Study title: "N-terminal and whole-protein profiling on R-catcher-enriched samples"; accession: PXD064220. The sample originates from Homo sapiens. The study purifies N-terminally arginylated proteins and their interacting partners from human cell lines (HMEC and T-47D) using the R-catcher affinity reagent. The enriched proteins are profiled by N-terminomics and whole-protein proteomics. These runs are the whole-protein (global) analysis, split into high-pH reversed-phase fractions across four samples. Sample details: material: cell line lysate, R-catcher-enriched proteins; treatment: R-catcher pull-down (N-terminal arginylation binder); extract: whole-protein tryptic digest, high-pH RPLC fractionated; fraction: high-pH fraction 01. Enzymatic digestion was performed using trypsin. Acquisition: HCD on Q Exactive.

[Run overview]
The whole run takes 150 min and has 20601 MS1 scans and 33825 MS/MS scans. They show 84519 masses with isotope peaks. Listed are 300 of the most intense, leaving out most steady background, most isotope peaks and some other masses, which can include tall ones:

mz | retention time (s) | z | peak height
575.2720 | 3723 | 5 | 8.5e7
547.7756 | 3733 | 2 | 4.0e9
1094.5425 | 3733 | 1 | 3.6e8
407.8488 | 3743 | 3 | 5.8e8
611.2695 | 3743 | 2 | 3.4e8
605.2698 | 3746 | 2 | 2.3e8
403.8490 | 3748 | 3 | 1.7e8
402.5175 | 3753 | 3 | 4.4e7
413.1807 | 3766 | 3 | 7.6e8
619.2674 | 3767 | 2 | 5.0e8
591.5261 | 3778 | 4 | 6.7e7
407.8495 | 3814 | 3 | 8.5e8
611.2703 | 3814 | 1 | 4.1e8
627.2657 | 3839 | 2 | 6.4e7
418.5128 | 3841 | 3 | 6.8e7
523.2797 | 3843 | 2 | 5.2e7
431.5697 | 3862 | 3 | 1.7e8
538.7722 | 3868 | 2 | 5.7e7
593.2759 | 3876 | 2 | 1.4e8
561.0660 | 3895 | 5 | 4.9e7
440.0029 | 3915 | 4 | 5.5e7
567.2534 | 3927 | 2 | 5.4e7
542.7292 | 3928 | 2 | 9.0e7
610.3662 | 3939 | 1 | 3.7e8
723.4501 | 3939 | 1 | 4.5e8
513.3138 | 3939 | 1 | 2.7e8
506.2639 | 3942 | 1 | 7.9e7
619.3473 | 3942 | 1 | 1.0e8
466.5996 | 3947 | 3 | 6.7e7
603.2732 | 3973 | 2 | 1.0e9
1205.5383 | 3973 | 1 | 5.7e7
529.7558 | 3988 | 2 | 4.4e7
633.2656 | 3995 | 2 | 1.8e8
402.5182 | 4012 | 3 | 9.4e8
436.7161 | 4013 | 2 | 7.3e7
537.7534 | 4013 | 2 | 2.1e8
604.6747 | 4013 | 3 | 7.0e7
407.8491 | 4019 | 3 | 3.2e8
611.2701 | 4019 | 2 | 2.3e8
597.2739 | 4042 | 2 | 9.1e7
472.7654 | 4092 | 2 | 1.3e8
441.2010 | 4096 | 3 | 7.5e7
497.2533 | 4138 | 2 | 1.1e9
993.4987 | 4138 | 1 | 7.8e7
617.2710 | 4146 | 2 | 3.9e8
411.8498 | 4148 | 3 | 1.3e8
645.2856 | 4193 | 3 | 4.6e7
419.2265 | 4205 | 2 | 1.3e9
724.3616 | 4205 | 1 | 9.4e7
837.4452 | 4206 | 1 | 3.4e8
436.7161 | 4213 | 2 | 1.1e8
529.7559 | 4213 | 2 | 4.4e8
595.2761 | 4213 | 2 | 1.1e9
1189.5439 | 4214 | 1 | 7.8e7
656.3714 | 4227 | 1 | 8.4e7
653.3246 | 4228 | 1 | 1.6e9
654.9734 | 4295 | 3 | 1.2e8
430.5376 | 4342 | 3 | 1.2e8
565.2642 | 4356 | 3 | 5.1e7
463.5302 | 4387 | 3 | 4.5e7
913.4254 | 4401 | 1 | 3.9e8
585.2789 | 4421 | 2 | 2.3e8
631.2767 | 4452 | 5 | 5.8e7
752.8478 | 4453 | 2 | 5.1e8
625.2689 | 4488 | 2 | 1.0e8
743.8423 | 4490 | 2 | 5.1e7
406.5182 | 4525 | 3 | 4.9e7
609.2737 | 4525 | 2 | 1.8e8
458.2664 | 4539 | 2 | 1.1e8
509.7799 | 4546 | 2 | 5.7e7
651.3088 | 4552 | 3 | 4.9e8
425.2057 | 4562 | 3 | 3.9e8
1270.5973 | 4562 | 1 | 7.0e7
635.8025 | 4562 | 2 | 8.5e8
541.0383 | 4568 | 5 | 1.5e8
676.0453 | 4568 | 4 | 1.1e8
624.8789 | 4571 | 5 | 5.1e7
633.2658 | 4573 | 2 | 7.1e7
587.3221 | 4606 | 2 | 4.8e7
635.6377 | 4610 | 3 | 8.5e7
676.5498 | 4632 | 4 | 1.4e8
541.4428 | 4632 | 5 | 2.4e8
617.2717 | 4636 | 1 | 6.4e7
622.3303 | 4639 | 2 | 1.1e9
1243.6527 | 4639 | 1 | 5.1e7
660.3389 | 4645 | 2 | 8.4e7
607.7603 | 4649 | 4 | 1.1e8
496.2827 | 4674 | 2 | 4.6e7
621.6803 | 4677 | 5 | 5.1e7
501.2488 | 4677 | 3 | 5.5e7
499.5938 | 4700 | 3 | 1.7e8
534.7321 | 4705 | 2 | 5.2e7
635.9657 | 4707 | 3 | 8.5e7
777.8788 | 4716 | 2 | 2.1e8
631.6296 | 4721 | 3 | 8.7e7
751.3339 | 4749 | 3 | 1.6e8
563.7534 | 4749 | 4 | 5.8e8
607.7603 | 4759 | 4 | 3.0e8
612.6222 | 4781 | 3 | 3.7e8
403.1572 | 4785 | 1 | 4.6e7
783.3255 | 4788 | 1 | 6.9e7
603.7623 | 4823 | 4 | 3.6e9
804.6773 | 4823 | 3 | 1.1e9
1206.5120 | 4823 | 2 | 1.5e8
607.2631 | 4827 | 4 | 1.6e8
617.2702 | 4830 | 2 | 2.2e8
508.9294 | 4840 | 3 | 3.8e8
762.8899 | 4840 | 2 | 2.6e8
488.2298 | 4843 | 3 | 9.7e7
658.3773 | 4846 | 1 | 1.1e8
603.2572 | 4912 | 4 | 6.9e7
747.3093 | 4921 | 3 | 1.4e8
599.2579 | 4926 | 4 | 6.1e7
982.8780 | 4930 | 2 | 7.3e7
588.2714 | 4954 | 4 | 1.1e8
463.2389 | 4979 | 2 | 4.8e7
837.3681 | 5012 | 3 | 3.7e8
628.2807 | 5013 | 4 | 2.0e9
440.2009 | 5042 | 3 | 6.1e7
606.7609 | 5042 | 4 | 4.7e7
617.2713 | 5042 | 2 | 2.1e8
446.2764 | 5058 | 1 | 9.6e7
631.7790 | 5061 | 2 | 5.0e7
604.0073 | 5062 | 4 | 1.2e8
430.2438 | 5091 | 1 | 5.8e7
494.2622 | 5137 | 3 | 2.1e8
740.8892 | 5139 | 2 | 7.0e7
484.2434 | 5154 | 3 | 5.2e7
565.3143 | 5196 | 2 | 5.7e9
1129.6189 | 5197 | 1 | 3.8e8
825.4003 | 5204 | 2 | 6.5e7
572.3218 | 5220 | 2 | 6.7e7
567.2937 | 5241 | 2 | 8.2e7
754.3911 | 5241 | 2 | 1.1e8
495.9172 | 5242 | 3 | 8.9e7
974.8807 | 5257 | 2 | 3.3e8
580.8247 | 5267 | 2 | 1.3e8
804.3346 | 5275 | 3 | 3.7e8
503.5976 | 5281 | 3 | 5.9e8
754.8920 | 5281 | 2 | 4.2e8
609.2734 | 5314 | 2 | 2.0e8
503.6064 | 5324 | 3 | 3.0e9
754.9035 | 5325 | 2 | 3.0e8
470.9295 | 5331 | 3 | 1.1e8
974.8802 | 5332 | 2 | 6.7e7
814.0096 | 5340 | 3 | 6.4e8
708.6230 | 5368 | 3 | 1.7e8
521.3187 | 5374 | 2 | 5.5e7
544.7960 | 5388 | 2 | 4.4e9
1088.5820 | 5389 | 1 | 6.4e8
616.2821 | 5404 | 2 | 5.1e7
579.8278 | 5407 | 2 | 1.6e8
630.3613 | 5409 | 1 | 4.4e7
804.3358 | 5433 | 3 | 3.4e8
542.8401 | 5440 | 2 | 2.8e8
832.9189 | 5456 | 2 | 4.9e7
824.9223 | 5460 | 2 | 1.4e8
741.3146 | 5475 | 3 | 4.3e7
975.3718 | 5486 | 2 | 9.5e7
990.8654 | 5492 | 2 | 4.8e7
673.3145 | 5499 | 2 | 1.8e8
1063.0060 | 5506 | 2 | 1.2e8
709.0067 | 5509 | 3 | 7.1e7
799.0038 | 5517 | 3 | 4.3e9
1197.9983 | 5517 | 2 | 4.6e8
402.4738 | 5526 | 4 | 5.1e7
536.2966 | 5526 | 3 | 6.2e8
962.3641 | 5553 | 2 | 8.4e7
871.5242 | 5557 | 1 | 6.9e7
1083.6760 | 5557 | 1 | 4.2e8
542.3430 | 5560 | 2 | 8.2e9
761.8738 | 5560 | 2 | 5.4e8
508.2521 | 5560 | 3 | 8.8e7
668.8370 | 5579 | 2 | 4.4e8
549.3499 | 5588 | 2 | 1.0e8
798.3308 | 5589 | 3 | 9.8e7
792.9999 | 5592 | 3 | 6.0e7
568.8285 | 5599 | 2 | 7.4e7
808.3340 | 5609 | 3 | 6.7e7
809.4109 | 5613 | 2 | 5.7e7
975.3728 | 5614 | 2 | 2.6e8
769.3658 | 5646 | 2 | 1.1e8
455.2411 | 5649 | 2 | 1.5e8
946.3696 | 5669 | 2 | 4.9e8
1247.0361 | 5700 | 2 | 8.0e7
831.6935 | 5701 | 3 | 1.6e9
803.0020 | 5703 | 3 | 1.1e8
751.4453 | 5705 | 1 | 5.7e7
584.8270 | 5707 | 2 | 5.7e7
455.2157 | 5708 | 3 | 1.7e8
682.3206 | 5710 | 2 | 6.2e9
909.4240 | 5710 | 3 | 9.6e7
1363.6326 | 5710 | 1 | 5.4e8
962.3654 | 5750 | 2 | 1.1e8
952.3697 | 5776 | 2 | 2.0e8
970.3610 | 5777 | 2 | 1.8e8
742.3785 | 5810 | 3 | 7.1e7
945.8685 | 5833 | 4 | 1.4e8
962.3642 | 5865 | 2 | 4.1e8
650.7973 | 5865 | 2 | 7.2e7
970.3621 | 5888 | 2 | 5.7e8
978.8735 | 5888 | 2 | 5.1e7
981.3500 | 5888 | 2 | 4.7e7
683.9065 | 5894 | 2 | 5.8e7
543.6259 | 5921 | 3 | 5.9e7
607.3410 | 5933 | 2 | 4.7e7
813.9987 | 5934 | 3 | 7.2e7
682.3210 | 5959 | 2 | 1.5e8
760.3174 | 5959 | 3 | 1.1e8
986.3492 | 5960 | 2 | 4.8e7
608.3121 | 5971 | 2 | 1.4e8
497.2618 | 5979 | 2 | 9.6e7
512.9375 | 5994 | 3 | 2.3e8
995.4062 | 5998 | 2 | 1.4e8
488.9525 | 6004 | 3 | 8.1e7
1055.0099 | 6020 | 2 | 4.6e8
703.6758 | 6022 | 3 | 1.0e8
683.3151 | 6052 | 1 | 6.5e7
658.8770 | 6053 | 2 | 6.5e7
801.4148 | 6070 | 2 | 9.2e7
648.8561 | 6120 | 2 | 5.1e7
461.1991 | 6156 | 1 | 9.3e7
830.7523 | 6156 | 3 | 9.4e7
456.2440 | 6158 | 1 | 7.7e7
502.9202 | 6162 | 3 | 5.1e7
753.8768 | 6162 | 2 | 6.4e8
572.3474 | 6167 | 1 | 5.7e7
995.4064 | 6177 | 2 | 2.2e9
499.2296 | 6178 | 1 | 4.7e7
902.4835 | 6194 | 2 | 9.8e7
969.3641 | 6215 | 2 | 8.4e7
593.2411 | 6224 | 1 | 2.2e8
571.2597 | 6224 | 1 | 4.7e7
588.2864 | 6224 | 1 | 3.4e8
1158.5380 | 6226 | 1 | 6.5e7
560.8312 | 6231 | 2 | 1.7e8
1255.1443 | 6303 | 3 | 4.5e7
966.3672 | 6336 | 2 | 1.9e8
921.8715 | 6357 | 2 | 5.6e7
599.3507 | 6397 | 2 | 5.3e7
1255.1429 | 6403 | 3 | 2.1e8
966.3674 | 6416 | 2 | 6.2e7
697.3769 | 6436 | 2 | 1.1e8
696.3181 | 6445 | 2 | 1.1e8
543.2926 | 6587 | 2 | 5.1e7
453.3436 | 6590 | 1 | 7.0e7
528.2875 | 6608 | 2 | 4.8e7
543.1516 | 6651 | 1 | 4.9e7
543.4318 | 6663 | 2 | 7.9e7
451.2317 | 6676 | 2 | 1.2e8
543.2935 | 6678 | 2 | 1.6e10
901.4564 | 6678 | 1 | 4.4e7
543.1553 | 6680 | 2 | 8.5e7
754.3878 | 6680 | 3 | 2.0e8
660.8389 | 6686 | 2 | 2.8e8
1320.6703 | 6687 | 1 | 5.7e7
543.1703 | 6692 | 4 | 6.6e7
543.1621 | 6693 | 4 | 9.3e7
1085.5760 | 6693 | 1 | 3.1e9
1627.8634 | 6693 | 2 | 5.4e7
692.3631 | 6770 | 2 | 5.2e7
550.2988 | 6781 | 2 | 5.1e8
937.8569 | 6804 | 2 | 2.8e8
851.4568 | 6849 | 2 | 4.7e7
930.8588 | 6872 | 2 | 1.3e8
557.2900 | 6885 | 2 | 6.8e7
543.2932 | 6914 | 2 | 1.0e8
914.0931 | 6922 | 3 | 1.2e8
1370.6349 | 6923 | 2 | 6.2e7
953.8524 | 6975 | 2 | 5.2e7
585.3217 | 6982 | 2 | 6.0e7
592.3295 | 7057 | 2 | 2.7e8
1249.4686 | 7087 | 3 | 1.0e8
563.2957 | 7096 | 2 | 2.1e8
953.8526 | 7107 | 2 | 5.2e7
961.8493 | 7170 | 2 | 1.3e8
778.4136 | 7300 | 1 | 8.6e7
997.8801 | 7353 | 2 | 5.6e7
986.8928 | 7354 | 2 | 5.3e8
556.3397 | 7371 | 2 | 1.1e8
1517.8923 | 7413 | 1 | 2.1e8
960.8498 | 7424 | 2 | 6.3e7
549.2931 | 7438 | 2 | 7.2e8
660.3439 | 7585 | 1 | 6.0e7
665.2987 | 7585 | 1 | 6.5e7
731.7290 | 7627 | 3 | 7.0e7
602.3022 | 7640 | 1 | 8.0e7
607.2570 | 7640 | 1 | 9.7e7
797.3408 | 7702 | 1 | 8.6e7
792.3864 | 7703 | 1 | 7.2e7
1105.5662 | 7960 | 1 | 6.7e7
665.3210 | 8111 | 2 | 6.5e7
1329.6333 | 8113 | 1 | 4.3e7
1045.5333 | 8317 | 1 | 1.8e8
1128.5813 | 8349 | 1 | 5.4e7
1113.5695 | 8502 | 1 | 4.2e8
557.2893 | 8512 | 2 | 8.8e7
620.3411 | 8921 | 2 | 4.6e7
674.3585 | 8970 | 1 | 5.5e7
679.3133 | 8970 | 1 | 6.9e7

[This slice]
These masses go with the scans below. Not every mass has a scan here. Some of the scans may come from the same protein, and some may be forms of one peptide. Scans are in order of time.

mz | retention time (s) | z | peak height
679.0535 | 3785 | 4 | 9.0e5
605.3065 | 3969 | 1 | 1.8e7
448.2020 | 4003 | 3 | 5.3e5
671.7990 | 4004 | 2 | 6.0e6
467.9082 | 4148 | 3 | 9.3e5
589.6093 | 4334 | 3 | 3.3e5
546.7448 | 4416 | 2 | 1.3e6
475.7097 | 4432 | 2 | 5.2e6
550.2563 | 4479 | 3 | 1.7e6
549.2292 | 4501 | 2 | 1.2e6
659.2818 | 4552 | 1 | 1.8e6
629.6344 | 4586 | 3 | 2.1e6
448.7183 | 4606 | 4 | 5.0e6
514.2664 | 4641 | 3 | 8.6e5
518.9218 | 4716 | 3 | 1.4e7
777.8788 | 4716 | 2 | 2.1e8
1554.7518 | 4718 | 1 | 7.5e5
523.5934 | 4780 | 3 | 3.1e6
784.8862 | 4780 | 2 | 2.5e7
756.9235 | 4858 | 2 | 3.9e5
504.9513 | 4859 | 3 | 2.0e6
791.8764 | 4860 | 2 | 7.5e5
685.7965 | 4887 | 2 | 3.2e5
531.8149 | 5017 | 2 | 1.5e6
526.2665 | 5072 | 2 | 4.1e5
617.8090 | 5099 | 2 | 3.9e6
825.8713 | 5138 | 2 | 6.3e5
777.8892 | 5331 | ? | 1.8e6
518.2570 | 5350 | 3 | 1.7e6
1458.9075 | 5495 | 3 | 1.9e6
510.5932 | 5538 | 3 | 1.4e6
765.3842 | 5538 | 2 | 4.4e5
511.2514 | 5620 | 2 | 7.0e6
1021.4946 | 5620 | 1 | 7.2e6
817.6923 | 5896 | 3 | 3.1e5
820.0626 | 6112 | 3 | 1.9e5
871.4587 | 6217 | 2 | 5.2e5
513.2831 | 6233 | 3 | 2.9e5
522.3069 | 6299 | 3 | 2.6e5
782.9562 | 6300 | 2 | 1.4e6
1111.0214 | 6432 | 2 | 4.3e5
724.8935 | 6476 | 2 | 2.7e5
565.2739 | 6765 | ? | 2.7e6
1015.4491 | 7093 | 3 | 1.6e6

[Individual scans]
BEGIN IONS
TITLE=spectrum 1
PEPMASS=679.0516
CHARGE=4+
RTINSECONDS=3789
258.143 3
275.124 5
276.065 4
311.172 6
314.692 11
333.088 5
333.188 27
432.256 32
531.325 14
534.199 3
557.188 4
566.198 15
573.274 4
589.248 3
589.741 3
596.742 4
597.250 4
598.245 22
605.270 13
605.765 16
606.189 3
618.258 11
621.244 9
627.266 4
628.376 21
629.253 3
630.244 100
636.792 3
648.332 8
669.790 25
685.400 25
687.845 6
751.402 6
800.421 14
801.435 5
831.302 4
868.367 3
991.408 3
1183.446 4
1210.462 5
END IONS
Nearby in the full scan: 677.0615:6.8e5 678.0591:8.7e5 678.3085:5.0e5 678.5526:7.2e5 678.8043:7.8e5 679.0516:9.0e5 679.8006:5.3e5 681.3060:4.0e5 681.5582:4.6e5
Proposed peptide: no confident match

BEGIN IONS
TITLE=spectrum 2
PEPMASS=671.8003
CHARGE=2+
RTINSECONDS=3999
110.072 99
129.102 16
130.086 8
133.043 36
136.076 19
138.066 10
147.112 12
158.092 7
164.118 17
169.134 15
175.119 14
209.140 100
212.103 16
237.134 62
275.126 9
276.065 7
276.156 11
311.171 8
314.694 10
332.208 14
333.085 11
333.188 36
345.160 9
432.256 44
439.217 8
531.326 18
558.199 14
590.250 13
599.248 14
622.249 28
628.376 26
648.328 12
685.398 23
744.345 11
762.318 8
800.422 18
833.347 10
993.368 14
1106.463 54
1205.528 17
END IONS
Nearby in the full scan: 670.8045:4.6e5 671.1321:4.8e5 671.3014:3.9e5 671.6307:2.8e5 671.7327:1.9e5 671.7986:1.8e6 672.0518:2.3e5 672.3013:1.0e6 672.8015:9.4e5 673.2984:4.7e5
Proposed peptide: HVLC(cam)AYC(cam)YEK
Assignment confidence: near certain
Peaks accounted for: imm. H = 110.072; y1-H2O+ = 129.102; y1-NH3+ = 130.086; imm. C(cam) = 133.043; imm. Y = 136.076; y1+ = 147.112; a2+ = 209.140; b2+ = 237.134; y2+ = 276.156; b3-H2O+ = 332.208; int. LC(cam)A = 345.160; y3+ = 439.217; int. AYC(cam)Y = 558.199; y4+ = 599.248; b6+ = 744.345; y5+ = 762.318; y6+ = 833.347; y7+ = 993.368; y8+ = 1106.463; y9+ = 1205.528

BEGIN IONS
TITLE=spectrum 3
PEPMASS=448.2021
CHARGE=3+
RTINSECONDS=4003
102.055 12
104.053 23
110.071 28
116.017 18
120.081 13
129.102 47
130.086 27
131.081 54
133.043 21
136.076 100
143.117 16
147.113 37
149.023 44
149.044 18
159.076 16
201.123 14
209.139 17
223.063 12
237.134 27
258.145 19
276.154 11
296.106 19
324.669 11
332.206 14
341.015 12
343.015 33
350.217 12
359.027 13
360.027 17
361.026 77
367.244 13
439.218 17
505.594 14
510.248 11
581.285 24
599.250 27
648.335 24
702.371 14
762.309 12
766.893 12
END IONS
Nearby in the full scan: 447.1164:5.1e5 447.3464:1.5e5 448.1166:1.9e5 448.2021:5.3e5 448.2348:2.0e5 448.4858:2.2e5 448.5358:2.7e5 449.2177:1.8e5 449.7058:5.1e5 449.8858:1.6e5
Same neutral mass as scan 2, in a different charge state and at about the same time. Recurring here: scan 2's b2+, y1+, y2+, y3+, y4+ and y5+.
Proposed peptide: HVLC(cam)AYC(cam)YEK
Assignment confidence: near certain
Peaks accounted for: imm. E = 102.055; imm. H = 110.071; y1-H2O+ = 129.102; y1-NH3+ = 130.086; imm. C(cam) = 133.043; imm. Y = 136.076; y1+ = 147.113; a2+ = 209.139; b2+ = 237.134; y2-H2O+ = 258.145; y2+ = 276.154; b3-H2O+ = 332.206; b3+ = 350.217; y3+ = 439.218; b4+ = 510.248; b5+ = 581.285; y4+ = 599.250; y5+ = 762.309

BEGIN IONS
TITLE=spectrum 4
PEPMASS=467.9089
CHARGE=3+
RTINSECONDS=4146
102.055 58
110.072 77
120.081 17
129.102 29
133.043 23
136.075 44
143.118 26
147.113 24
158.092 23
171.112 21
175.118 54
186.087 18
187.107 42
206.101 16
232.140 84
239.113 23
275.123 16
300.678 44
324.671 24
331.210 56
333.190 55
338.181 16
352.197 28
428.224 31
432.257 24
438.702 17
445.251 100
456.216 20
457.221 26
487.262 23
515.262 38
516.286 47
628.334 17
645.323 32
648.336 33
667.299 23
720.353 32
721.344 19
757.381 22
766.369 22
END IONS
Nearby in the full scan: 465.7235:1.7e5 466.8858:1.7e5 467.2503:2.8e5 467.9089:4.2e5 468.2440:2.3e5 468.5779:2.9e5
Proposed peptide: LTHYIEEANVGR
Assignment confidence: near certain
Peaks accounted for: imm. E = 102.055; imm. H = 110.072; imm. Y = 136.075; y1-NH3+ = 158.092; y1+ = 175.118; int. AN = 186.087; y2+ = 232.140; int. TH = 239.113; y3+ = 331.210; b3+ = 352.197; y4-NH3+ = 428.224; y4+ = 445.251; a4+ = 487.262; b4+ = 515.262; y5+ = 516.286; b5+ = 628.334; y6+ = 645.323; b6+ = 757.381

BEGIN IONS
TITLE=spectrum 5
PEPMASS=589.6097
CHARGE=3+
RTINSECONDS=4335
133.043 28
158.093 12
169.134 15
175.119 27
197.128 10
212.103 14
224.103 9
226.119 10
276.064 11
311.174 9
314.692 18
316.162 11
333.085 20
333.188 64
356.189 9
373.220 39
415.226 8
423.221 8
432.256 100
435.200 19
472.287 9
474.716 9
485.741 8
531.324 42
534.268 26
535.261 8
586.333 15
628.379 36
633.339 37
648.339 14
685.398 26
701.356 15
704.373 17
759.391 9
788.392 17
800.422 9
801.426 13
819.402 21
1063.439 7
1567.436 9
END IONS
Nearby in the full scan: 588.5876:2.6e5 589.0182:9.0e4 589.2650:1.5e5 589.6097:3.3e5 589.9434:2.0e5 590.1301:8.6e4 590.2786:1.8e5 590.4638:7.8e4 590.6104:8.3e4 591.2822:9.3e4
Proposed peptide: RYDVVADC(cam)SDNVPTR
Assignment confidence: near certain
Peaks accounted for: imm. C(cam) = 133.043; y1-NH3+ = 158.093; y1+ = 175.119; int. NVP = 311.174; y3-NH3+ = 356.189; y3+ = 373.220; b3+ = 435.200; y4+ = 472.287; y8++ = 474.716; b4+ = 534.268; y5+ = 586.333; b5+ = 633.339; y6+ = 701.356; b6+ = 704.373; y7+ = 788.392; b7+ = 819.402; y9+ = 1063.439

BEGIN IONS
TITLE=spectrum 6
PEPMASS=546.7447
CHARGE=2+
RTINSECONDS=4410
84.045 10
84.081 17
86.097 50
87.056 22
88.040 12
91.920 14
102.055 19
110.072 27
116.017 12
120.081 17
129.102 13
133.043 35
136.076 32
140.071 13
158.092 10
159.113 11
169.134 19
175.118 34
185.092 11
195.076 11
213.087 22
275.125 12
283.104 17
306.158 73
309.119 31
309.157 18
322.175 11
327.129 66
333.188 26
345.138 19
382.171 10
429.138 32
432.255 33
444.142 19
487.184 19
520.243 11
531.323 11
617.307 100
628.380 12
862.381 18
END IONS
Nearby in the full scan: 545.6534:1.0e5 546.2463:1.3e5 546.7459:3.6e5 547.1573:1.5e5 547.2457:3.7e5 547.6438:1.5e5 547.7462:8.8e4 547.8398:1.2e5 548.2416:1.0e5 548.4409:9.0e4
Proposed peptide: none found

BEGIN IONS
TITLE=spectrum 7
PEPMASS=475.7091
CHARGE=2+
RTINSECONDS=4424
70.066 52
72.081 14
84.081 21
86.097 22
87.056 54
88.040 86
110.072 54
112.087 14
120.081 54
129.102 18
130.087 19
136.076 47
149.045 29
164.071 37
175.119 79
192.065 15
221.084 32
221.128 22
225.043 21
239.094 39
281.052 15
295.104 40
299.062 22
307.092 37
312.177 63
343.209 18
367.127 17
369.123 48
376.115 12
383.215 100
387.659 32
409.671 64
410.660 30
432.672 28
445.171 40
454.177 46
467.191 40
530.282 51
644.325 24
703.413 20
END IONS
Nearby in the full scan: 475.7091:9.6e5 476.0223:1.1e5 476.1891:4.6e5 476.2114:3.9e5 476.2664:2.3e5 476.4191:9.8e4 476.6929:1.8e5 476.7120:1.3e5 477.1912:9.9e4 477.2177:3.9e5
Proposed peptide: (fo)-YDNFAHR
Assignment confidence: very likely
Peaks accounted for: imm. N = 87.056; imm. D = 88.040; imm. H = 110.072; imm. R-NH3 = 112.087; imm. F = 120.081; imm. Y = 136.076; a1+ = 164.071; y1+ = 175.119; b1+ = 192.065; b2+ = 307.092; y2+ = 312.177; y3+ = 383.215; prec-NH3++ = 467.191; y4+ = 530.282; y5+ = 644.325

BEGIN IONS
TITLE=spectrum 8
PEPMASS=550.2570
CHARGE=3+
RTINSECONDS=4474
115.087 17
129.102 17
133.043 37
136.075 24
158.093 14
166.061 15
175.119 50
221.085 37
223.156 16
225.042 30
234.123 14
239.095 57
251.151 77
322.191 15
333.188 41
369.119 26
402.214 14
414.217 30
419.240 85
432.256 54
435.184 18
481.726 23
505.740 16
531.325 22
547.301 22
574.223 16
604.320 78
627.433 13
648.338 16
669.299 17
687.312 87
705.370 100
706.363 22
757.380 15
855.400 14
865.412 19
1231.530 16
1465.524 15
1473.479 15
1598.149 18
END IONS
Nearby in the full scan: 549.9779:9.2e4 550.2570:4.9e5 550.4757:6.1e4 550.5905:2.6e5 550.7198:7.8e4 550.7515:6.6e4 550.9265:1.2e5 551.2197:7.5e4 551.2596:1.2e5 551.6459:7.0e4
Proposed peptide: LHYGTDPC(cam)TGQPFR
Assignment confidence: near certain
Peaks accounted for: imm. C(cam) = 133.043; imm. Y = 136.075; y1-NH3+ = 158.093; y1+ = 175.119; a2+ = 223.156; b2+ = 251.151; y2+ = 322.191; y3-NH3+ = 402.214; b3+ = 414.217; y3+ = 419.240; y8++ = 481.726; y4+ = 547.301; y5+ = 604.320; b6-H2O+ = 669.299; b6+ = 687.312; y6+ = 705.370; y7+ = 865.412

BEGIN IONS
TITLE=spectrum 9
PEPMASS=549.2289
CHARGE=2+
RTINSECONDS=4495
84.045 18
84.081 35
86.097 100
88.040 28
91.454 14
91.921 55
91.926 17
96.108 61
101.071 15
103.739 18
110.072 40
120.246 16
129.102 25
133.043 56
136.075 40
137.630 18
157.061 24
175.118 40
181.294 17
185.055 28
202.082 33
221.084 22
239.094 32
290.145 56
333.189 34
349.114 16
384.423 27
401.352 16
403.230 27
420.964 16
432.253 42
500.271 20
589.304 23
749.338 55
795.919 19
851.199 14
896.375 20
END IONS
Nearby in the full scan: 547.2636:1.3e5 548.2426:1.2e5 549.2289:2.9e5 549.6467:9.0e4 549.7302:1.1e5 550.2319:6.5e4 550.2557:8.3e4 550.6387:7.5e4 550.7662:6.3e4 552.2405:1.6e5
Proposed peptide: SNM(ox)C(cam)WLRD
Assignment confidence: near certain
Peaks accounted for: imm. L/I = 86.097; imm. D = 88.040; imm. C(cam) = 133.043; b2-NH3+ = 185.055; b2+ = 202.082; y2+ = 290.145; b3+ = 349.114; y3+ = 403.230; y4+ = 589.304; y5+ = 749.338; y6+ = 896.375

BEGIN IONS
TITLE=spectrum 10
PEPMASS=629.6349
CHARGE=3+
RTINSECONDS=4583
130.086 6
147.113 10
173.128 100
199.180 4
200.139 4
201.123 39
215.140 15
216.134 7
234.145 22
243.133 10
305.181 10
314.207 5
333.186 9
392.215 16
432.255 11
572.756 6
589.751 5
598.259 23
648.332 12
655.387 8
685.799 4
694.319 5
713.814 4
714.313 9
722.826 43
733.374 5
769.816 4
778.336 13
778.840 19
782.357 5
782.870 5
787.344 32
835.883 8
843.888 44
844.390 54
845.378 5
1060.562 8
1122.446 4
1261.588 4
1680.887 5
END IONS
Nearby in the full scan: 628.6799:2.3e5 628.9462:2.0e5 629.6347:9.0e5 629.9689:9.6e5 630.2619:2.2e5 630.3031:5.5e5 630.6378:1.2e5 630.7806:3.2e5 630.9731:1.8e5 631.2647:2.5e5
Proposed peptide: SLLEGQED(-h2o)HYNNLSASK
Assignment confidence: likely
Competing matches: SLLEGQE(-h2o)DHYNNLSASK (long shot)
The fragments leave the site open.
Fragments explained for the first candidate: y1-NH3+ = 130.086; y1+ = 147.113; a2+ = 173.128; b2+ = 201.123; int. LE-CO = 215.140; y2-H2O+ = 216.134; y2+ = 234.145; int. LE = 243.133; y3+ = 305.181; b3+ = 314.207; y4+ = 392.215; y12-NH3++ = 685.799; y12++ = 694.319; y13-H2O++ = 713.814; y13-NH3++ = 714.313; y13++ = 722.826; y14-H2O++ = 778.336; y14-NH3++ = 778.840; y14++ = 787.344; y15++ = 843.888; y15++ M+1 = 844.390

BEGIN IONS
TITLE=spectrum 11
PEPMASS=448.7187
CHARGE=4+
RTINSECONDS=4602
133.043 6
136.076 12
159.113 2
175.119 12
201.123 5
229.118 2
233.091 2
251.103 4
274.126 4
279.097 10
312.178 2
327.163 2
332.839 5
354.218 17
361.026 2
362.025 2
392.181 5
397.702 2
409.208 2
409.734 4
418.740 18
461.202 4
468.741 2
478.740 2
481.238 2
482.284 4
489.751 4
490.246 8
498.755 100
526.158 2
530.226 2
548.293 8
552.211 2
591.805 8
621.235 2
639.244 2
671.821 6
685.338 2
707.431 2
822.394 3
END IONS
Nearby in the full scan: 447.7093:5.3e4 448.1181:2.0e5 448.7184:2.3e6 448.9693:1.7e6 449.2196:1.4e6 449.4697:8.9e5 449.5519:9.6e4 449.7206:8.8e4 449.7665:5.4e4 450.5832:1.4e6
Proposed peptide: SYIC(cam)SEC(cam)GKGFTVKR
Assignment confidence: toss-up
Peaks accounted for: imm. C(cam) = 133.043; imm. Y = 136.076; y1+ = 175.119; b2-H2O+ = 233.091; b2+ = 251.103; y6++ = 354.218; y6+ = 707.431

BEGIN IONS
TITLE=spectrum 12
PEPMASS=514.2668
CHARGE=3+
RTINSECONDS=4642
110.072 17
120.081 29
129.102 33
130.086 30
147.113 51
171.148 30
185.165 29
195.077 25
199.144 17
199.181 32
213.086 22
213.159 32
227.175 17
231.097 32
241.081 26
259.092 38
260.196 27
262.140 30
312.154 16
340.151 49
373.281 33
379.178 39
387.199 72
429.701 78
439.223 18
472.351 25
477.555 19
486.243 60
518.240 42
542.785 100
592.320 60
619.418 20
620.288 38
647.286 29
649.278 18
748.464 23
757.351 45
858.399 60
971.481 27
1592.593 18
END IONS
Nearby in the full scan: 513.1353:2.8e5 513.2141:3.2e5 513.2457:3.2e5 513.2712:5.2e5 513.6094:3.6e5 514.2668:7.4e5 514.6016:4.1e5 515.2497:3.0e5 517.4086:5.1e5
Proposed peptide: EEVVLLTHGDSVDK
Assignment confidence: near certain
Peaks accounted for: imm. H = 110.072; y1-H2O+ = 129.102; y1-NH3+ = 130.086; y1+ = 147.113; int. VV-CO = 171.148; int. VL-CO = 185.165; int. VV = 199.144; int. LL-CO = 199.181; int. VL = 213.159; int. LL = 227.175; a2+ = 231.097; b2-H2O+ = 241.081; b2+ = 259.092; y2+ = 262.140; b3-H2O+ = 340.151; y7++ = 379.178; y8++ = 429.701; b4-H2O+ = 439.223; y9++ = 486.243; y10++ = 542.785; y11++ = 592.320; y6+ = 620.288; y7+ = 757.351; y8+ = 858.399; y9+ = 971.481

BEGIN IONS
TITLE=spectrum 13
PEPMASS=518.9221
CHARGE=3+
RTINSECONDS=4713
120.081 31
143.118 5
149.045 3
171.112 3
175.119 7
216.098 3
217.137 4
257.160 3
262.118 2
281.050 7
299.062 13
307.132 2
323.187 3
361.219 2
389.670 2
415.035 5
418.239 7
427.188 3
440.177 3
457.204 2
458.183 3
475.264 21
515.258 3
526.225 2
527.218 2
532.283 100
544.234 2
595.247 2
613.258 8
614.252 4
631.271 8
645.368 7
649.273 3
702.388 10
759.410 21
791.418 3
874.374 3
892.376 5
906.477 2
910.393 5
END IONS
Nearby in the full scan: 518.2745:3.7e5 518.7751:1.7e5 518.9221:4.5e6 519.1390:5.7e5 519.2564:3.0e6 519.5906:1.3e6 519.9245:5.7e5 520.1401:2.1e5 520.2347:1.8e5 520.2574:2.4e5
Proposed peptide: QSSATSSFGGLGGGSVR
Assignment confidence: near certain
Peaks accounted for: imm. F = 120.081; int. GL-CO = 143.118; int. GL = 171.112; y1+ = 175.119; b2+ = 216.098; y2-NH3+ = 257.160; int. FGG = 262.118; y7++ = 323.187; y3+ = 361.219; y4+ = 418.239; b5-H2O+ = 457.204; b5-NH3+ = 458.183; y5+ = 475.264; y6-NH3+ = 515.258; y6+ = 532.283; b6-H2O+ = 544.234; b7-H2O+ = 631.271; y7+ = 645.368; b7+ = 649.273; y8+ = 702.388; y9+ = 759.410; b10-H2O+ = 892.376; y10+ = 906.477; b10+ = 910.393

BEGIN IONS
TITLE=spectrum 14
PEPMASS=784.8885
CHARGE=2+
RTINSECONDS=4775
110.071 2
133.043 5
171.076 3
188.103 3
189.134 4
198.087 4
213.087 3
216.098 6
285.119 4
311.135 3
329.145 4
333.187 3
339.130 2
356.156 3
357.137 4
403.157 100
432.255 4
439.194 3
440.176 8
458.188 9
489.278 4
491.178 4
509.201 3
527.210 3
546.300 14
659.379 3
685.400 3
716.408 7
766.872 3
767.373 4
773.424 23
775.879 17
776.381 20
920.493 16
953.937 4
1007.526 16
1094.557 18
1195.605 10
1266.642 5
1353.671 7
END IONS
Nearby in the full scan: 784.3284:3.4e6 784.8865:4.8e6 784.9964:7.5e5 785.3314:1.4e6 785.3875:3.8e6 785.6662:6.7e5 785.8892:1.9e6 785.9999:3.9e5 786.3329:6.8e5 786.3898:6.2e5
Relative to scan 13, the neutral mass is about 14.02 Da heavier. Recurring here: that scan's b2+. Shifted by that mass: that scan's y1+ to 189.134, y4+ to 432.255, y5+ to 489.278, y6+ to 546.300, y7+ to 659.379.
Proposed peptide: QSSATSSFGGLGGGSVR(me)
Assignment confidence: very likely
Peaks accounted for: a2+ = 188.103; y1+ = 189.134; b2-H2O+ = 198.087; b2+ = 216.098; b3-H2O+ = 285.119; b4-H2O+ = 356.156; b4-NH3+ = 357.137; y4+ = 432.255; b5-NH3+ = 458.188; y5+ = 489.278; y6+ = 546.300; y7+ = 659.379; y8+ = 716.408; y9+ = 773.424; prec-H2O++ = 775.879; prec-H2O++ M+1 = 776.381; y10+ = 920.493; y11+ = 1007.526; y12+ = 1094.557; y13+ = 1195.605; y14+ = 1266.642; y15+ = 1353.671

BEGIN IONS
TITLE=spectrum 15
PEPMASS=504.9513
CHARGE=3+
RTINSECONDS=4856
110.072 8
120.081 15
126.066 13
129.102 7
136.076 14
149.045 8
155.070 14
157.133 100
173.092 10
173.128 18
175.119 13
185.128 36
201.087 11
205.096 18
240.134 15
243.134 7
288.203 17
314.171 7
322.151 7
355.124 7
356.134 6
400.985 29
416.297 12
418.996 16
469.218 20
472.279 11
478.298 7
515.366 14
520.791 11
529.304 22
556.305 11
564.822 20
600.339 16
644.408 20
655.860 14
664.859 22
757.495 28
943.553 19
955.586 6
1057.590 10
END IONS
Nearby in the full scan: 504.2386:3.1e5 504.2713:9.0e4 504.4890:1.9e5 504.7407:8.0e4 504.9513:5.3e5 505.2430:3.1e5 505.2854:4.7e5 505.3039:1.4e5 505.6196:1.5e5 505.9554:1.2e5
Proposed peptide: ALEAANGELEVKIR
Assignment confidence: near certain
Peaks accounted for: a2+ = 157.133; int. EA-CO = 173.092; y1+ = 175.119; b2+ = 185.128; int. EA = 201.087; int. LE = 243.134; y2+ = 288.203; b3+ = 314.171; y3+ = 416.297; y8++ = 472.279; y4+ = 515.366; y9-NH3++ = 520.791; y9++ = 529.304; y10-NH3++ = 556.305; y10++ = 564.822; y11++ = 600.339; y5+ = 644.408; y12-H2O++ = 655.860; y12++ = 664.859; y6+ = 757.495; y8+ = 943.553; y9+ = 1057.590

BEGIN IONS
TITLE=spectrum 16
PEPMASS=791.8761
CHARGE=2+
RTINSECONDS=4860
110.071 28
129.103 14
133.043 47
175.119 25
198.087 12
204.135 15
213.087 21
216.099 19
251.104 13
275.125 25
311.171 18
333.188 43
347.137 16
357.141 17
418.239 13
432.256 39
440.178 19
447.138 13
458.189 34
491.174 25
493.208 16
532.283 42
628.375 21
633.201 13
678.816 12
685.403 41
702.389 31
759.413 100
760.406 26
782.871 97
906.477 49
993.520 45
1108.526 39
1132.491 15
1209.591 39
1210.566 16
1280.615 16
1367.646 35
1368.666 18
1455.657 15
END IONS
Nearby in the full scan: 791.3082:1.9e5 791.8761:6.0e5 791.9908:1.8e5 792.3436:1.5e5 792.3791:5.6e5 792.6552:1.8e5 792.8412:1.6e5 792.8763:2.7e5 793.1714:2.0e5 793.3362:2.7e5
Against scan 13, this peptide measures about 27.99 Da heavier. The peaks in common include scan 13's b2+, y1+, y4+, y6+, y8+, y9+ and y10+.
Proposed peptide: QSSATS(fo)SFGGLGGGSVR
Assignment confidence: very likely
Peaks accounted for: y1+ = 175.119; b2-H2O+ = 198.087; b2+ = 216.099; b4-NH3+ = 357.141; y4+ = 418.239; b5-NH3+ = 458.189; y6+ = 532.283; y8+ = 702.389; y9+ = 759.413; prec-H2O++ = 782.871; y10+ = 906.477; y11+ = 993.520; y12+ = 1108.526; y13+ = 1209.591; y14+ = 1280.615; y15+ = 1367.646

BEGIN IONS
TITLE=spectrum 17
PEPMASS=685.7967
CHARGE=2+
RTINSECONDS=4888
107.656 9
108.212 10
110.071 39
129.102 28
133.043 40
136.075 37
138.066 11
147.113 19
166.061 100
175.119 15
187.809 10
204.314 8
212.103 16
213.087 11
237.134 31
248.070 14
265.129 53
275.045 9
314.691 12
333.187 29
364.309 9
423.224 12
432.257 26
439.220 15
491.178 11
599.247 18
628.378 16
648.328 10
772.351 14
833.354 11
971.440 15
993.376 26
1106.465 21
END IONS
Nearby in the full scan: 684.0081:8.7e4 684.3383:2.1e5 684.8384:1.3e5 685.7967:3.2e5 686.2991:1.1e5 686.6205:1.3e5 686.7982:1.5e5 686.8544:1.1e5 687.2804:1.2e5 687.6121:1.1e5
Compared with scan 2, the neutral mass is about 27.99 Da heavier. The peaks in common include that scan's y1+, y3+, y4+, y6+, y7+ and y8+. Shifted by that mass: scan 2's b2+ to 265.129, b6+ to 772.351.
Proposed peptide: (fo)-HVLC(cam)AYC(cam)YEK
Assignment confidence: very likely
Peaks accounted for: imm. H = 110.071; y1-H2O+ = 129.102; imm. C(cam) = 133.043; imm. Y = 136.075; a1+ = 138.066; y1+ = 147.113; b1+ = 166.061; a2+ = 237.134; b2+ = 265.129; y3+ = 439.220; y4+ = 599.247; b6+ = 772.351; y6+ = 833.354; y7+ = 993.376; y8+ = 1106.465

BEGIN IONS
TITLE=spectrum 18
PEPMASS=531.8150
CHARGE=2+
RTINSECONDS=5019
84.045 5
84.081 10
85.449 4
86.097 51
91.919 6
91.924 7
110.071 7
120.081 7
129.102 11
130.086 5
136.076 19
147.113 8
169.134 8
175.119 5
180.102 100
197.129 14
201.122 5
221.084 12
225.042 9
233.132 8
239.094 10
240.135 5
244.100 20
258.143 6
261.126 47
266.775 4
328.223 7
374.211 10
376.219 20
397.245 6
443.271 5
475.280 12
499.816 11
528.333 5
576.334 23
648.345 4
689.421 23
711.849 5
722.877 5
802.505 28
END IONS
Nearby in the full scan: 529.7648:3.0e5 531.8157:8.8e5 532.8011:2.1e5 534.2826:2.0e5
Proposed peptide: LM(ox)ILTVTQK
Assignment confidence: near certain
Peaks accounted for: imm. Q-NH3 = 84.045; imm. K-NH3 = 84.081; imm. L/I = 86.097; y1-H2O+ = 129.102; y1-NH3+ = 130.086; y1+ = 147.113; b2-CH4SO+ = 197.129; int. TV = 201.122; a2+ = 233.132; y2-NH3+ = 258.143; b2+ = 261.126; int. ILT = 328.223; b3+ = 374.211; y3+ = 376.219; prec-CH4SO++ = 499.816; y5+ = 576.334; y6+ = 689.421; y7+ = 802.505

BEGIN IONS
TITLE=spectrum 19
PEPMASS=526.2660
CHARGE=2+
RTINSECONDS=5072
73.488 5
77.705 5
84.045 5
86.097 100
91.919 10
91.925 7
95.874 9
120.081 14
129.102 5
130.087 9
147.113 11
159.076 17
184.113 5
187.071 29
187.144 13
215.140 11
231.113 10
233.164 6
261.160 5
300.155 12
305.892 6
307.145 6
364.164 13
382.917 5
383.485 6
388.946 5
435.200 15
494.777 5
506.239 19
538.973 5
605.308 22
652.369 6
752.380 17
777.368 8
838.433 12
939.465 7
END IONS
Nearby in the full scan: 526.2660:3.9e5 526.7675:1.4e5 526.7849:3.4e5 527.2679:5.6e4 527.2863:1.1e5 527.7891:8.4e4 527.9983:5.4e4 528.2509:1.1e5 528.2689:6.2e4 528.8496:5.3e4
Proposed peptide: DALFVAAGC(cam)K
Assignment confidence: near certain
Peaks accounted for: imm. L/I = 86.097; imm. F = 120.081; y1-H2O+ = 129.102; y1-NH3+ = 130.087; y1+ = 147.113; a2+ = 159.076; b2+ = 187.071; int. LF-CO = 233.164; int. LF = 261.160; b3+ = 300.155; y2+ = 307.145; y3+ = 364.164; y4+ = 435.200; y5+ = 506.239; y6+ = 605.308; y7+ = 752.380

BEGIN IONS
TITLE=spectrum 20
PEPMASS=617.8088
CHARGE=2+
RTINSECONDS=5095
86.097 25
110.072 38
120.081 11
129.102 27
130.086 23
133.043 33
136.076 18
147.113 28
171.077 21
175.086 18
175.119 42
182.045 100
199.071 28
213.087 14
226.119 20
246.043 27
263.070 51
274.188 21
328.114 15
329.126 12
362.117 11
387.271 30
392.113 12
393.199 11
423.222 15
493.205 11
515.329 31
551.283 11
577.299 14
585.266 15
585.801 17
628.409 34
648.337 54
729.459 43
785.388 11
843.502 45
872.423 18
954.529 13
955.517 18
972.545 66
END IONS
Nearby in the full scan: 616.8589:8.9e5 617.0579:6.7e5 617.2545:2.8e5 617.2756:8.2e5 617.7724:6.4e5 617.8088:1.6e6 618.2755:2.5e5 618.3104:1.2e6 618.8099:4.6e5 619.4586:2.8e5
Proposed peptide: DM(ox)ENTLQLVR
Assignment confidence: near certain
Peaks accounted for: imm. L/I = 86.097; y1+ = 175.119; b2-CH4SO+ = 199.071; b2+ = 263.070; y2+ = 274.188; b3-CH4SO+ = 328.114; y3+ = 387.271; b3+ = 392.113; y4+ = 515.329; y9-H2O++ = 551.283; y5+ = 628.409; y6+ = 729.459; y7+ = 843.502; y8-H2O+ = 954.529; y8-NH3+ = 955.517; y8+ = 972.545

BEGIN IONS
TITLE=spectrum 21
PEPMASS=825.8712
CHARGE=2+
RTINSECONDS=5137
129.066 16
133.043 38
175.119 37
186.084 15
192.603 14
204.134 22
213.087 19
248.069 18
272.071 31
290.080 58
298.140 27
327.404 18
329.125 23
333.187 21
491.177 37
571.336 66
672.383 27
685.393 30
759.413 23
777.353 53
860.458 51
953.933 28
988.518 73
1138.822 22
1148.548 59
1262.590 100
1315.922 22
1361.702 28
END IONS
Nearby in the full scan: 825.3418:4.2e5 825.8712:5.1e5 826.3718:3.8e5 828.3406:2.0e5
Proposed peptide: EC(cam)VNC(cam)GATSTPLWR
Assignment confidence: near certain
Peaks accounted for: int. GA = 129.066; imm. C(cam) = 133.043; y1+ = 175.119; b2-H2O+ = 272.071; b2+ = 290.080; y4+ = 571.336; y5+ = 672.383; y6+ = 759.413; y7+ = 860.458; y9+ = 988.518; y10+ = 1148.548; y11+ = 1262.590

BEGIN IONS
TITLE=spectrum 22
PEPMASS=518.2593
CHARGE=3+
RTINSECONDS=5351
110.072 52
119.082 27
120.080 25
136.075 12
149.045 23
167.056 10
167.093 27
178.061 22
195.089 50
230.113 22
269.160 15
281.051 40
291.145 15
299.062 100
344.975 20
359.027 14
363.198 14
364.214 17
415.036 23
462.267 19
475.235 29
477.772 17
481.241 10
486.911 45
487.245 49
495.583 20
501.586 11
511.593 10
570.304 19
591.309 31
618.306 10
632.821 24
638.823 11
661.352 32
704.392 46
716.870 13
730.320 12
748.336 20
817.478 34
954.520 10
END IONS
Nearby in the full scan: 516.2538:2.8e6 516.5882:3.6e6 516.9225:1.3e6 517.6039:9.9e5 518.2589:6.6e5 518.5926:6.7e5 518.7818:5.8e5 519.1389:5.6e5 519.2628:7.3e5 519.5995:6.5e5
Proposed peptide: KQSMSEASLEVTSR
Assignment confidence: very likely
Peaks accounted for: b2-H2O++ = 120.080; y3+ = 363.198; y4+ = 462.267; b4+ = 475.235; y5+ = 591.309; y6+ = 704.392

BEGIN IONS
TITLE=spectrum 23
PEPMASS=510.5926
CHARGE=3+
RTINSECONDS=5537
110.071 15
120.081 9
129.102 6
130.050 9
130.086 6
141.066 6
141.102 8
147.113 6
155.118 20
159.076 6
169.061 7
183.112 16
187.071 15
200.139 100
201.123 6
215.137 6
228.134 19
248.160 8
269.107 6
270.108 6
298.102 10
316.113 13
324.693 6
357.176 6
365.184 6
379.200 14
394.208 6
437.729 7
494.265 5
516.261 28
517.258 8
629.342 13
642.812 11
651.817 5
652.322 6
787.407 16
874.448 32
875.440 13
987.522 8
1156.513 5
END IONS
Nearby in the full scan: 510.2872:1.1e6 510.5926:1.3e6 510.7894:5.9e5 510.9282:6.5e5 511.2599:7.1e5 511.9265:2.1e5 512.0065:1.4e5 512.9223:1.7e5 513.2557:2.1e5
Proposed peptide: NIEGELSSAIHMTK
Assignment confidence: near certain
Peaks accounted for: imm. H = 110.071; y1-H2O+ = 129.102; y1-NH3+ = 130.086; int. SA-H2O = 141.066; y1+ = 147.113; int. SA = 159.076; int. EG-H2O = 169.061; int. LS-H2O = 183.112; int. EG = 187.071; a2+ = 200.139; int. LS = 201.123; b2+ = 228.134; y2+ = 248.160; int. HM = 269.107; int. EGE-H2O = 298.102; int. EGE = 316.113; b3+ = 357.176; y3+ = 379.200; y7++ = 394.208; y8++ = 437.729; y9++ = 494.265; y4+ = 516.261; y5+ = 629.342; y12-H2O++ = 642.812; y12++ = 651.817; y12++ M+1 = 652.322; y7+ = 787.407; y8+ = 874.448; y9+ = 987.522

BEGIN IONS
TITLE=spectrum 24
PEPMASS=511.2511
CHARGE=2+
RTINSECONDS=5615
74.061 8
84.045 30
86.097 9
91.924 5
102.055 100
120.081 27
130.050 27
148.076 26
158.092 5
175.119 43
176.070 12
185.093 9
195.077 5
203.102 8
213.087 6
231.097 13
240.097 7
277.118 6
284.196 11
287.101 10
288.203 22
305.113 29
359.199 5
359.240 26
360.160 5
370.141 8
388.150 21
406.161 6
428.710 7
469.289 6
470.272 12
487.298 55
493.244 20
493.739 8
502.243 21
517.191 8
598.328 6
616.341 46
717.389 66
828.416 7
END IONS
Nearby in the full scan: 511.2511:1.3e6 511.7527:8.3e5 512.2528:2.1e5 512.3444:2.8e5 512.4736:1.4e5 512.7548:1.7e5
Proposed peptide: (fo)-FETEQALR
Assignment confidence: very likely
Peaks accounted for: imm. T = 74.061; imm. E-H2O = 84.045; imm. L/I = 86.097; imm. E = 102.055; imm. F = 120.081; a1+ = 148.076; y1-NH3+ = 158.092; y1+ = 175.119; b1+ = 176.070; int. ET-CO = 203.102; int. ET-H2O = 213.087; int. ET = 231.097; a2+ = 277.118; b2-H2O+ = 287.101; y2+ = 288.203; b2+ = 305.113; y6++ = 359.199; y3+ = 359.240; b3-H2O+ = 388.150; b3+ = 406.161; y4-H2O+ = 469.289; y4-NH3+ = 470.272; y4+ = 487.298; prec-H2O++ = 502.243; b4-H2O+ = 517.191; y5-H2O+ = 598.328; y5+ = 616.341; y6+ = 717.389; y7-H2O+ = 828.416

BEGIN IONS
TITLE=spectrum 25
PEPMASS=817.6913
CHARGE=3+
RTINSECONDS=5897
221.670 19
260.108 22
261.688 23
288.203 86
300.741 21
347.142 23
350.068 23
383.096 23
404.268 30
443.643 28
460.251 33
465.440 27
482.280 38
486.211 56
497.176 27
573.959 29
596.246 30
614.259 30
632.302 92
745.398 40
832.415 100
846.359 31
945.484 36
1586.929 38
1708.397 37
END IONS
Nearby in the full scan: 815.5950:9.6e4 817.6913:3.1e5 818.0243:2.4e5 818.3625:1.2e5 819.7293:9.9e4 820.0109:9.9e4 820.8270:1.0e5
Proposed peptide: EPC(cam)QVQSC(cam)QEEMISLGDGDIR
Assignment confidence: very likely
Peaks accounted for: y2+ = 288.203; y4+ = 460.251; b4-H2O+ = 497.176; b5-H2O+ = 596.246; b5+ = 614.259; y6+ = 632.302; y8+ = 832.415

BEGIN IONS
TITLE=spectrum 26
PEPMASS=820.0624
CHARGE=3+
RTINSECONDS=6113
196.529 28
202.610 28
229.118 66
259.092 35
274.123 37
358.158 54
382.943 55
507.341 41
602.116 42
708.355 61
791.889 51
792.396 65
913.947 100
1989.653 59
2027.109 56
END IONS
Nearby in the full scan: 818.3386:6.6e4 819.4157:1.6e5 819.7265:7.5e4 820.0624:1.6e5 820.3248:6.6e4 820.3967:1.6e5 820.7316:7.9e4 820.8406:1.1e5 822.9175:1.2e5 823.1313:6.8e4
Proposed peptide: VEELC(cam)PFPLDSLQQEM(ox)SKYK picked at isotope +1
Assignment confidence: toss-up
Peaks accounted for: b2+ = 229.118; b3+ = 358.158; y13++ = 791.889; y13++ M+1 = 792.396; y15++ = 913.947

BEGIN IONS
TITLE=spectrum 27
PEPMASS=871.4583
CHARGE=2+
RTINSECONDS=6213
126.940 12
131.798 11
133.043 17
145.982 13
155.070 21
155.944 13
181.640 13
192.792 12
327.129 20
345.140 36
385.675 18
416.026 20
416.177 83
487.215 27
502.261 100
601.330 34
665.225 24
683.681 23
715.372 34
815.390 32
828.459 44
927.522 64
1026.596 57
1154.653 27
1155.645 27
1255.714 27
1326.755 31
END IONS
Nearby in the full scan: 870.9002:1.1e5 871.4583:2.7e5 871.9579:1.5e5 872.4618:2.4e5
Proposed peptide: (fo)-STQAATQVVLNVPETR
Assignment confidence: very likely
Peaks accounted for: b3-H2O+ = 327.129; b3+ = 345.140; b4+ = 416.177; b5+ = 487.215; y4+ = 502.261; y5+ = 601.330; y6+ = 715.372; b8+ = 815.390; y7+ = 828.459; y8+ = 927.522; y9+ = 1026.596; y10+ = 1154.653; y11+ = 1255.714

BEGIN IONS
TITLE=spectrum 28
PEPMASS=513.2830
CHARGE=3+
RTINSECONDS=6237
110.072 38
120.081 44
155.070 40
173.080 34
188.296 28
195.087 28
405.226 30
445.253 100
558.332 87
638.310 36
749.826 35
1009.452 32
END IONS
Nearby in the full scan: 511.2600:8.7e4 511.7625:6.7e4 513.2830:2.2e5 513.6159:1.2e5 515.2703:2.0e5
Proposed peptide: PSQPIDLTQLVNGR
Assignment confidence: toss-up
Peaks accounted for: y4+ = 445.253; y5+ = 558.332; b6+ = 638.310

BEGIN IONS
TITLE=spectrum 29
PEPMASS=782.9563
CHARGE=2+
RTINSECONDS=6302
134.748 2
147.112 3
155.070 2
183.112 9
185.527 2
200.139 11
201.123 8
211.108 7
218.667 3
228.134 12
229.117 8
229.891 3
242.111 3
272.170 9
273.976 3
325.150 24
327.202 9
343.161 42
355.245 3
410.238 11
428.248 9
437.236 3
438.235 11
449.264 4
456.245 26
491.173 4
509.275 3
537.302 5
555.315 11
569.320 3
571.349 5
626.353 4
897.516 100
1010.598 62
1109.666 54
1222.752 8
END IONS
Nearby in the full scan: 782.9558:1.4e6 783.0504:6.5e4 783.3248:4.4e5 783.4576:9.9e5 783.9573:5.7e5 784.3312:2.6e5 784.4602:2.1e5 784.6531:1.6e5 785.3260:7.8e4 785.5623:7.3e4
Proposed peptide: EVNIVLPTQSIVPR
Assignment confidence: near certain
Peaks accounted for: int. NI-CO = 200.139; a2+ = 201.123; b2-H2O+ = 211.108; int. NI = 228.134; b2+ = 229.117; y2+ = 272.170; b3-H2O+ = 325.150; int. VNI = 327.202; b3+ = 343.161; a4+ = 428.248; b4-H2O+ = 438.235; y8++ = 449.264; b4+ = 456.245; b5-H2O+ = 537.302; b5+ = 555.315; y5+ = 571.349; int. PTQSIV = 626.353; y8+ = 897.516; y9+ = 1010.598; y10+ = 1109.666; y11+ = 1222.752

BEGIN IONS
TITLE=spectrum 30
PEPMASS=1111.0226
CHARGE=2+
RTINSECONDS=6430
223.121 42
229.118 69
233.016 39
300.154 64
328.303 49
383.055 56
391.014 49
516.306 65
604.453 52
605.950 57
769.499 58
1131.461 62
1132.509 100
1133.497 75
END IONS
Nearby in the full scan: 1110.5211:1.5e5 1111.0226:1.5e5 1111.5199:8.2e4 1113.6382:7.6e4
Proposed peptide: DIALGM(ox)QTEIEEQDDILDR picked at isotope +1
Assignment confidence: toss-up
Peaks accounted for: b2+ = 229.118; b3+ = 300.154; y4+ = 516.306; y9+ = 1132.509

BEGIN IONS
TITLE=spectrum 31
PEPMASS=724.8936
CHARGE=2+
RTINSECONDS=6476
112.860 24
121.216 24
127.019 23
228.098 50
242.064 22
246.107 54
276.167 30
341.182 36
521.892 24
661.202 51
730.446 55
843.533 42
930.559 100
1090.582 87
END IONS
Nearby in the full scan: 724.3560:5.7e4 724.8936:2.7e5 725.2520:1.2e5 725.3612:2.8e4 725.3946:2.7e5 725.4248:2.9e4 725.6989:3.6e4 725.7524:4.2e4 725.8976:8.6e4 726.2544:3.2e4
Proposed peptide: TGSLC(cam)SLEVLITR
Assignment confidence: near certain
Peaks accounted for: b3-H2O+ = 228.098; b3+ = 246.107; y2+ = 276.167; b4-H2O+ = 341.182; y6+ = 730.446; y7+ = 843.533; y8+ = 930.559; y9+ = 1090.582

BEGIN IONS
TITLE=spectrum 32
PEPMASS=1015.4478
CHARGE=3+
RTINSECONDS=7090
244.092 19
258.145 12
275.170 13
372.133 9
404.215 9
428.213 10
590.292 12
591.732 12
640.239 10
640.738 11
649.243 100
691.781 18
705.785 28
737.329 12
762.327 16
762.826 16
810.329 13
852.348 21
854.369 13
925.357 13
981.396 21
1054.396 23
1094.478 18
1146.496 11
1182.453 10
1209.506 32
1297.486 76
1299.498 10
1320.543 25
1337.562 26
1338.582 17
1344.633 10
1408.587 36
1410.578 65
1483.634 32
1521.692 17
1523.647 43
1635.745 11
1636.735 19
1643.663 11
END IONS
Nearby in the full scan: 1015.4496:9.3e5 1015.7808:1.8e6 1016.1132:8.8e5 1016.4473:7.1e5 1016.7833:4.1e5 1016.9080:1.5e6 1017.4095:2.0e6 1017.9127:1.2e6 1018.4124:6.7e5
Proposed peptide: ADLHDEEDEQDILLAQDLEDM(ox)WEQK
Assignment confidence: near certain
Peaks accounted for: int. QD = 244.092; y2-NH3+ = 258.145; y2+ = 275.170; y3+ = 404.215; int. LAQD = 428.213; y4+ = 590.292; b10++ = 591.732; b11-H2O++ = 640.239; b11-NH3++ = 640.738; b11++ = 649.243; b12++ = 705.785; y5+ = 737.329; b13++ = 762.327; b13++ M+1 = 762.826; b7+ = 810.329; y6+ = 852.348; b8+ = 925.357; y7+ = 981.396; b9+ = 1054.396; y8+ = 1094.478; b10+ = 1182.453; y9+ = 1209.506; b11+ = 1297.486; y10-NH3+ = 1320.543; y10+ = 1337.562; y11+ = 1408.587; b12+ = 1410.578; y12+ = 1521.692; b13+ = 1523.647; b14+ = 1636.735

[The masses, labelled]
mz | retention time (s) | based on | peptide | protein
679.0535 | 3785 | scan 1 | unlabelled | -
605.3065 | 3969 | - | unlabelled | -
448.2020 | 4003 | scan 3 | HVLC(cam)AYC(cam)YEK | MRPL32
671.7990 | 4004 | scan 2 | HVLC(cam)AYC(cam)YEK | MRPL32
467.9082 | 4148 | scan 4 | LTHYIEEANVGR | DCAF10
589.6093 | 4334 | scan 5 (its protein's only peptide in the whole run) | RYDVVADC(cam)SDNVPTR | MOCS3 (rests on one peptide)
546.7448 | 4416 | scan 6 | unlabelled | -
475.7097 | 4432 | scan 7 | (fo)-YDNFAHR | NIPSNAP3A (or a close relative)
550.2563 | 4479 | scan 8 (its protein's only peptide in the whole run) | LHYGTDPC(cam)TGQPFR | FLAD1 (rests on one peptide)
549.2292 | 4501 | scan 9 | SNM(ox)C(cam)WLRD | PMPCB
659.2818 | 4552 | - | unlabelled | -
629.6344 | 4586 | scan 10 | SLLEGQED(-h2o)HYNNLSASK (site uncertain) | KRT19 (or a close relative)
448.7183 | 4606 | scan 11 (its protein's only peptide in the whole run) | SYIC(cam)SEC(cam)GKGFTVKR (uncertain) | ZNF614, if the peptide is right (rests on one peptide)
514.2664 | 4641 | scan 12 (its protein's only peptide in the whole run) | EEVVLLTHGDSVDK | GMPS (rests on one peptide)
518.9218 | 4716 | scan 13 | QSSATSSFGGLGGGSVR | KRT19 (or a close relative)
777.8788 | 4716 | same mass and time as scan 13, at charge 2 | QSSATSSFGGLGGGSVR | KRT19 (or a close relative)
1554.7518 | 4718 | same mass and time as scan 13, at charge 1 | QSSATSSFGGLGGGSVR | KRT19 (or a close relative)
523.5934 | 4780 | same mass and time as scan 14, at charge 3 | QSSATSSFGGLGGGSVR(me) | KRT19 (or a close relative)
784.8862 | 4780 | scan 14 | QSSATSSFGGLGGGSVR(me) | KRT19 (or a close relative)
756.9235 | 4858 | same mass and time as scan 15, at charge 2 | ALEAANGELEVKIR | KRT19 (or a close relative)
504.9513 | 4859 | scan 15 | ALEAANGELEVKIR | KRT19 (or a close relative)
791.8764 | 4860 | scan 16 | QSSATS(fo)SFGGLGGGSVR | KRT19 (or a close relative)
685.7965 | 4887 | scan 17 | (fo)-HVLC(cam)AYC(cam)YEK | MRPL32
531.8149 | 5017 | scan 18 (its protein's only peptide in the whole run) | LM(ox)ILTVTQK | MMADHC (rests on one peptide)
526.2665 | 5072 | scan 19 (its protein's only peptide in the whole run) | DALFVAAGC(cam)K | HPS3 (rests on one peptide)
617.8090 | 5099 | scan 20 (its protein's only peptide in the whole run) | DM(ox)ENTLQLVR | NAXD (rests on one peptide)
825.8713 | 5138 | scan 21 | EC(cam)VNC(cam)GATSTPLWR | GATA3
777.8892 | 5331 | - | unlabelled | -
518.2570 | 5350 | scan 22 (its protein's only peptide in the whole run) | KQSMSEASLEVTSR | ANKRD26 (rests on one peptide)
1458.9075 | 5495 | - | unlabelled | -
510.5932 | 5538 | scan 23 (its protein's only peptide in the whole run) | NIEGELSSAIHMTK | BLTP3A (rests on one peptide)
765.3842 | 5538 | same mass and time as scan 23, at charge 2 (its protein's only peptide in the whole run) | NIEGELSSAIHMTK | BLTP3A (rests on one peptide)
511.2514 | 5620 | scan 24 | (fo)-FETEQALR | KRT19 (or a close relative)
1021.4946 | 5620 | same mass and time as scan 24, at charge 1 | (fo)-FETEQALR | KRT19 (or a close relative)
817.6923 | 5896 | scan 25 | EPC(cam)QVQSC(cam)QEEMISLGDGDIR | NCAPH
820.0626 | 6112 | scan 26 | VEELC(cam)PFPLDSLQQEM(ox)SKYK picked at isotope +1 (uncertain) | DHTKD1, if the peptide is right
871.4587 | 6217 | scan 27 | (fo)-STQAATQVVLNVPETR | PMPCB
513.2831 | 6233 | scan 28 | PSQPIDLTQLVNGR (uncertain) | MRPL15, if the peptide is right
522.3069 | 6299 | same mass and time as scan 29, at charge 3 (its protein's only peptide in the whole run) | EVNIVLPTQSIVPR | NOA1 (rests on one peptide)
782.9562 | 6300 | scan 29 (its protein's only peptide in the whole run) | EVNIVLPTQSIVPR | NOA1 (rests on one peptide)
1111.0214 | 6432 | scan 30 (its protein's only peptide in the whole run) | DIALGM(ox)QTEIEEQDDILDR picked at isotope +1 (uncertain) | SNAP29, if the peptide is right (rests on one peptide)
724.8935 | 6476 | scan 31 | TGSLC(cam)SLEVLITR | TRAPPC10
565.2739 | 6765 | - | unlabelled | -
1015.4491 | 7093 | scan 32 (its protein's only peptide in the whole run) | ADLHDEEDEQDILLAQDLEDM(ox)WEQK | MRPL46 (rests on one peptide)

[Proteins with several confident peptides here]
- Scans 9 and 27: 2 peptides of Mitochondrial-processing peptidase subunit beta (PMPCB, O75439). These scans cover residues 44-59 and 482-489 of its 489 residues.
- Scans 10, 13, 14, 15, 16 and 24: 4 peptides of Keratin, type I cytoskeletal 19 (KRT19, P08727). These scans cover residues 8-24, 100-113, 169-176 and 382-398 of its 400 residues. 1 of the peptides could also come from a close relative.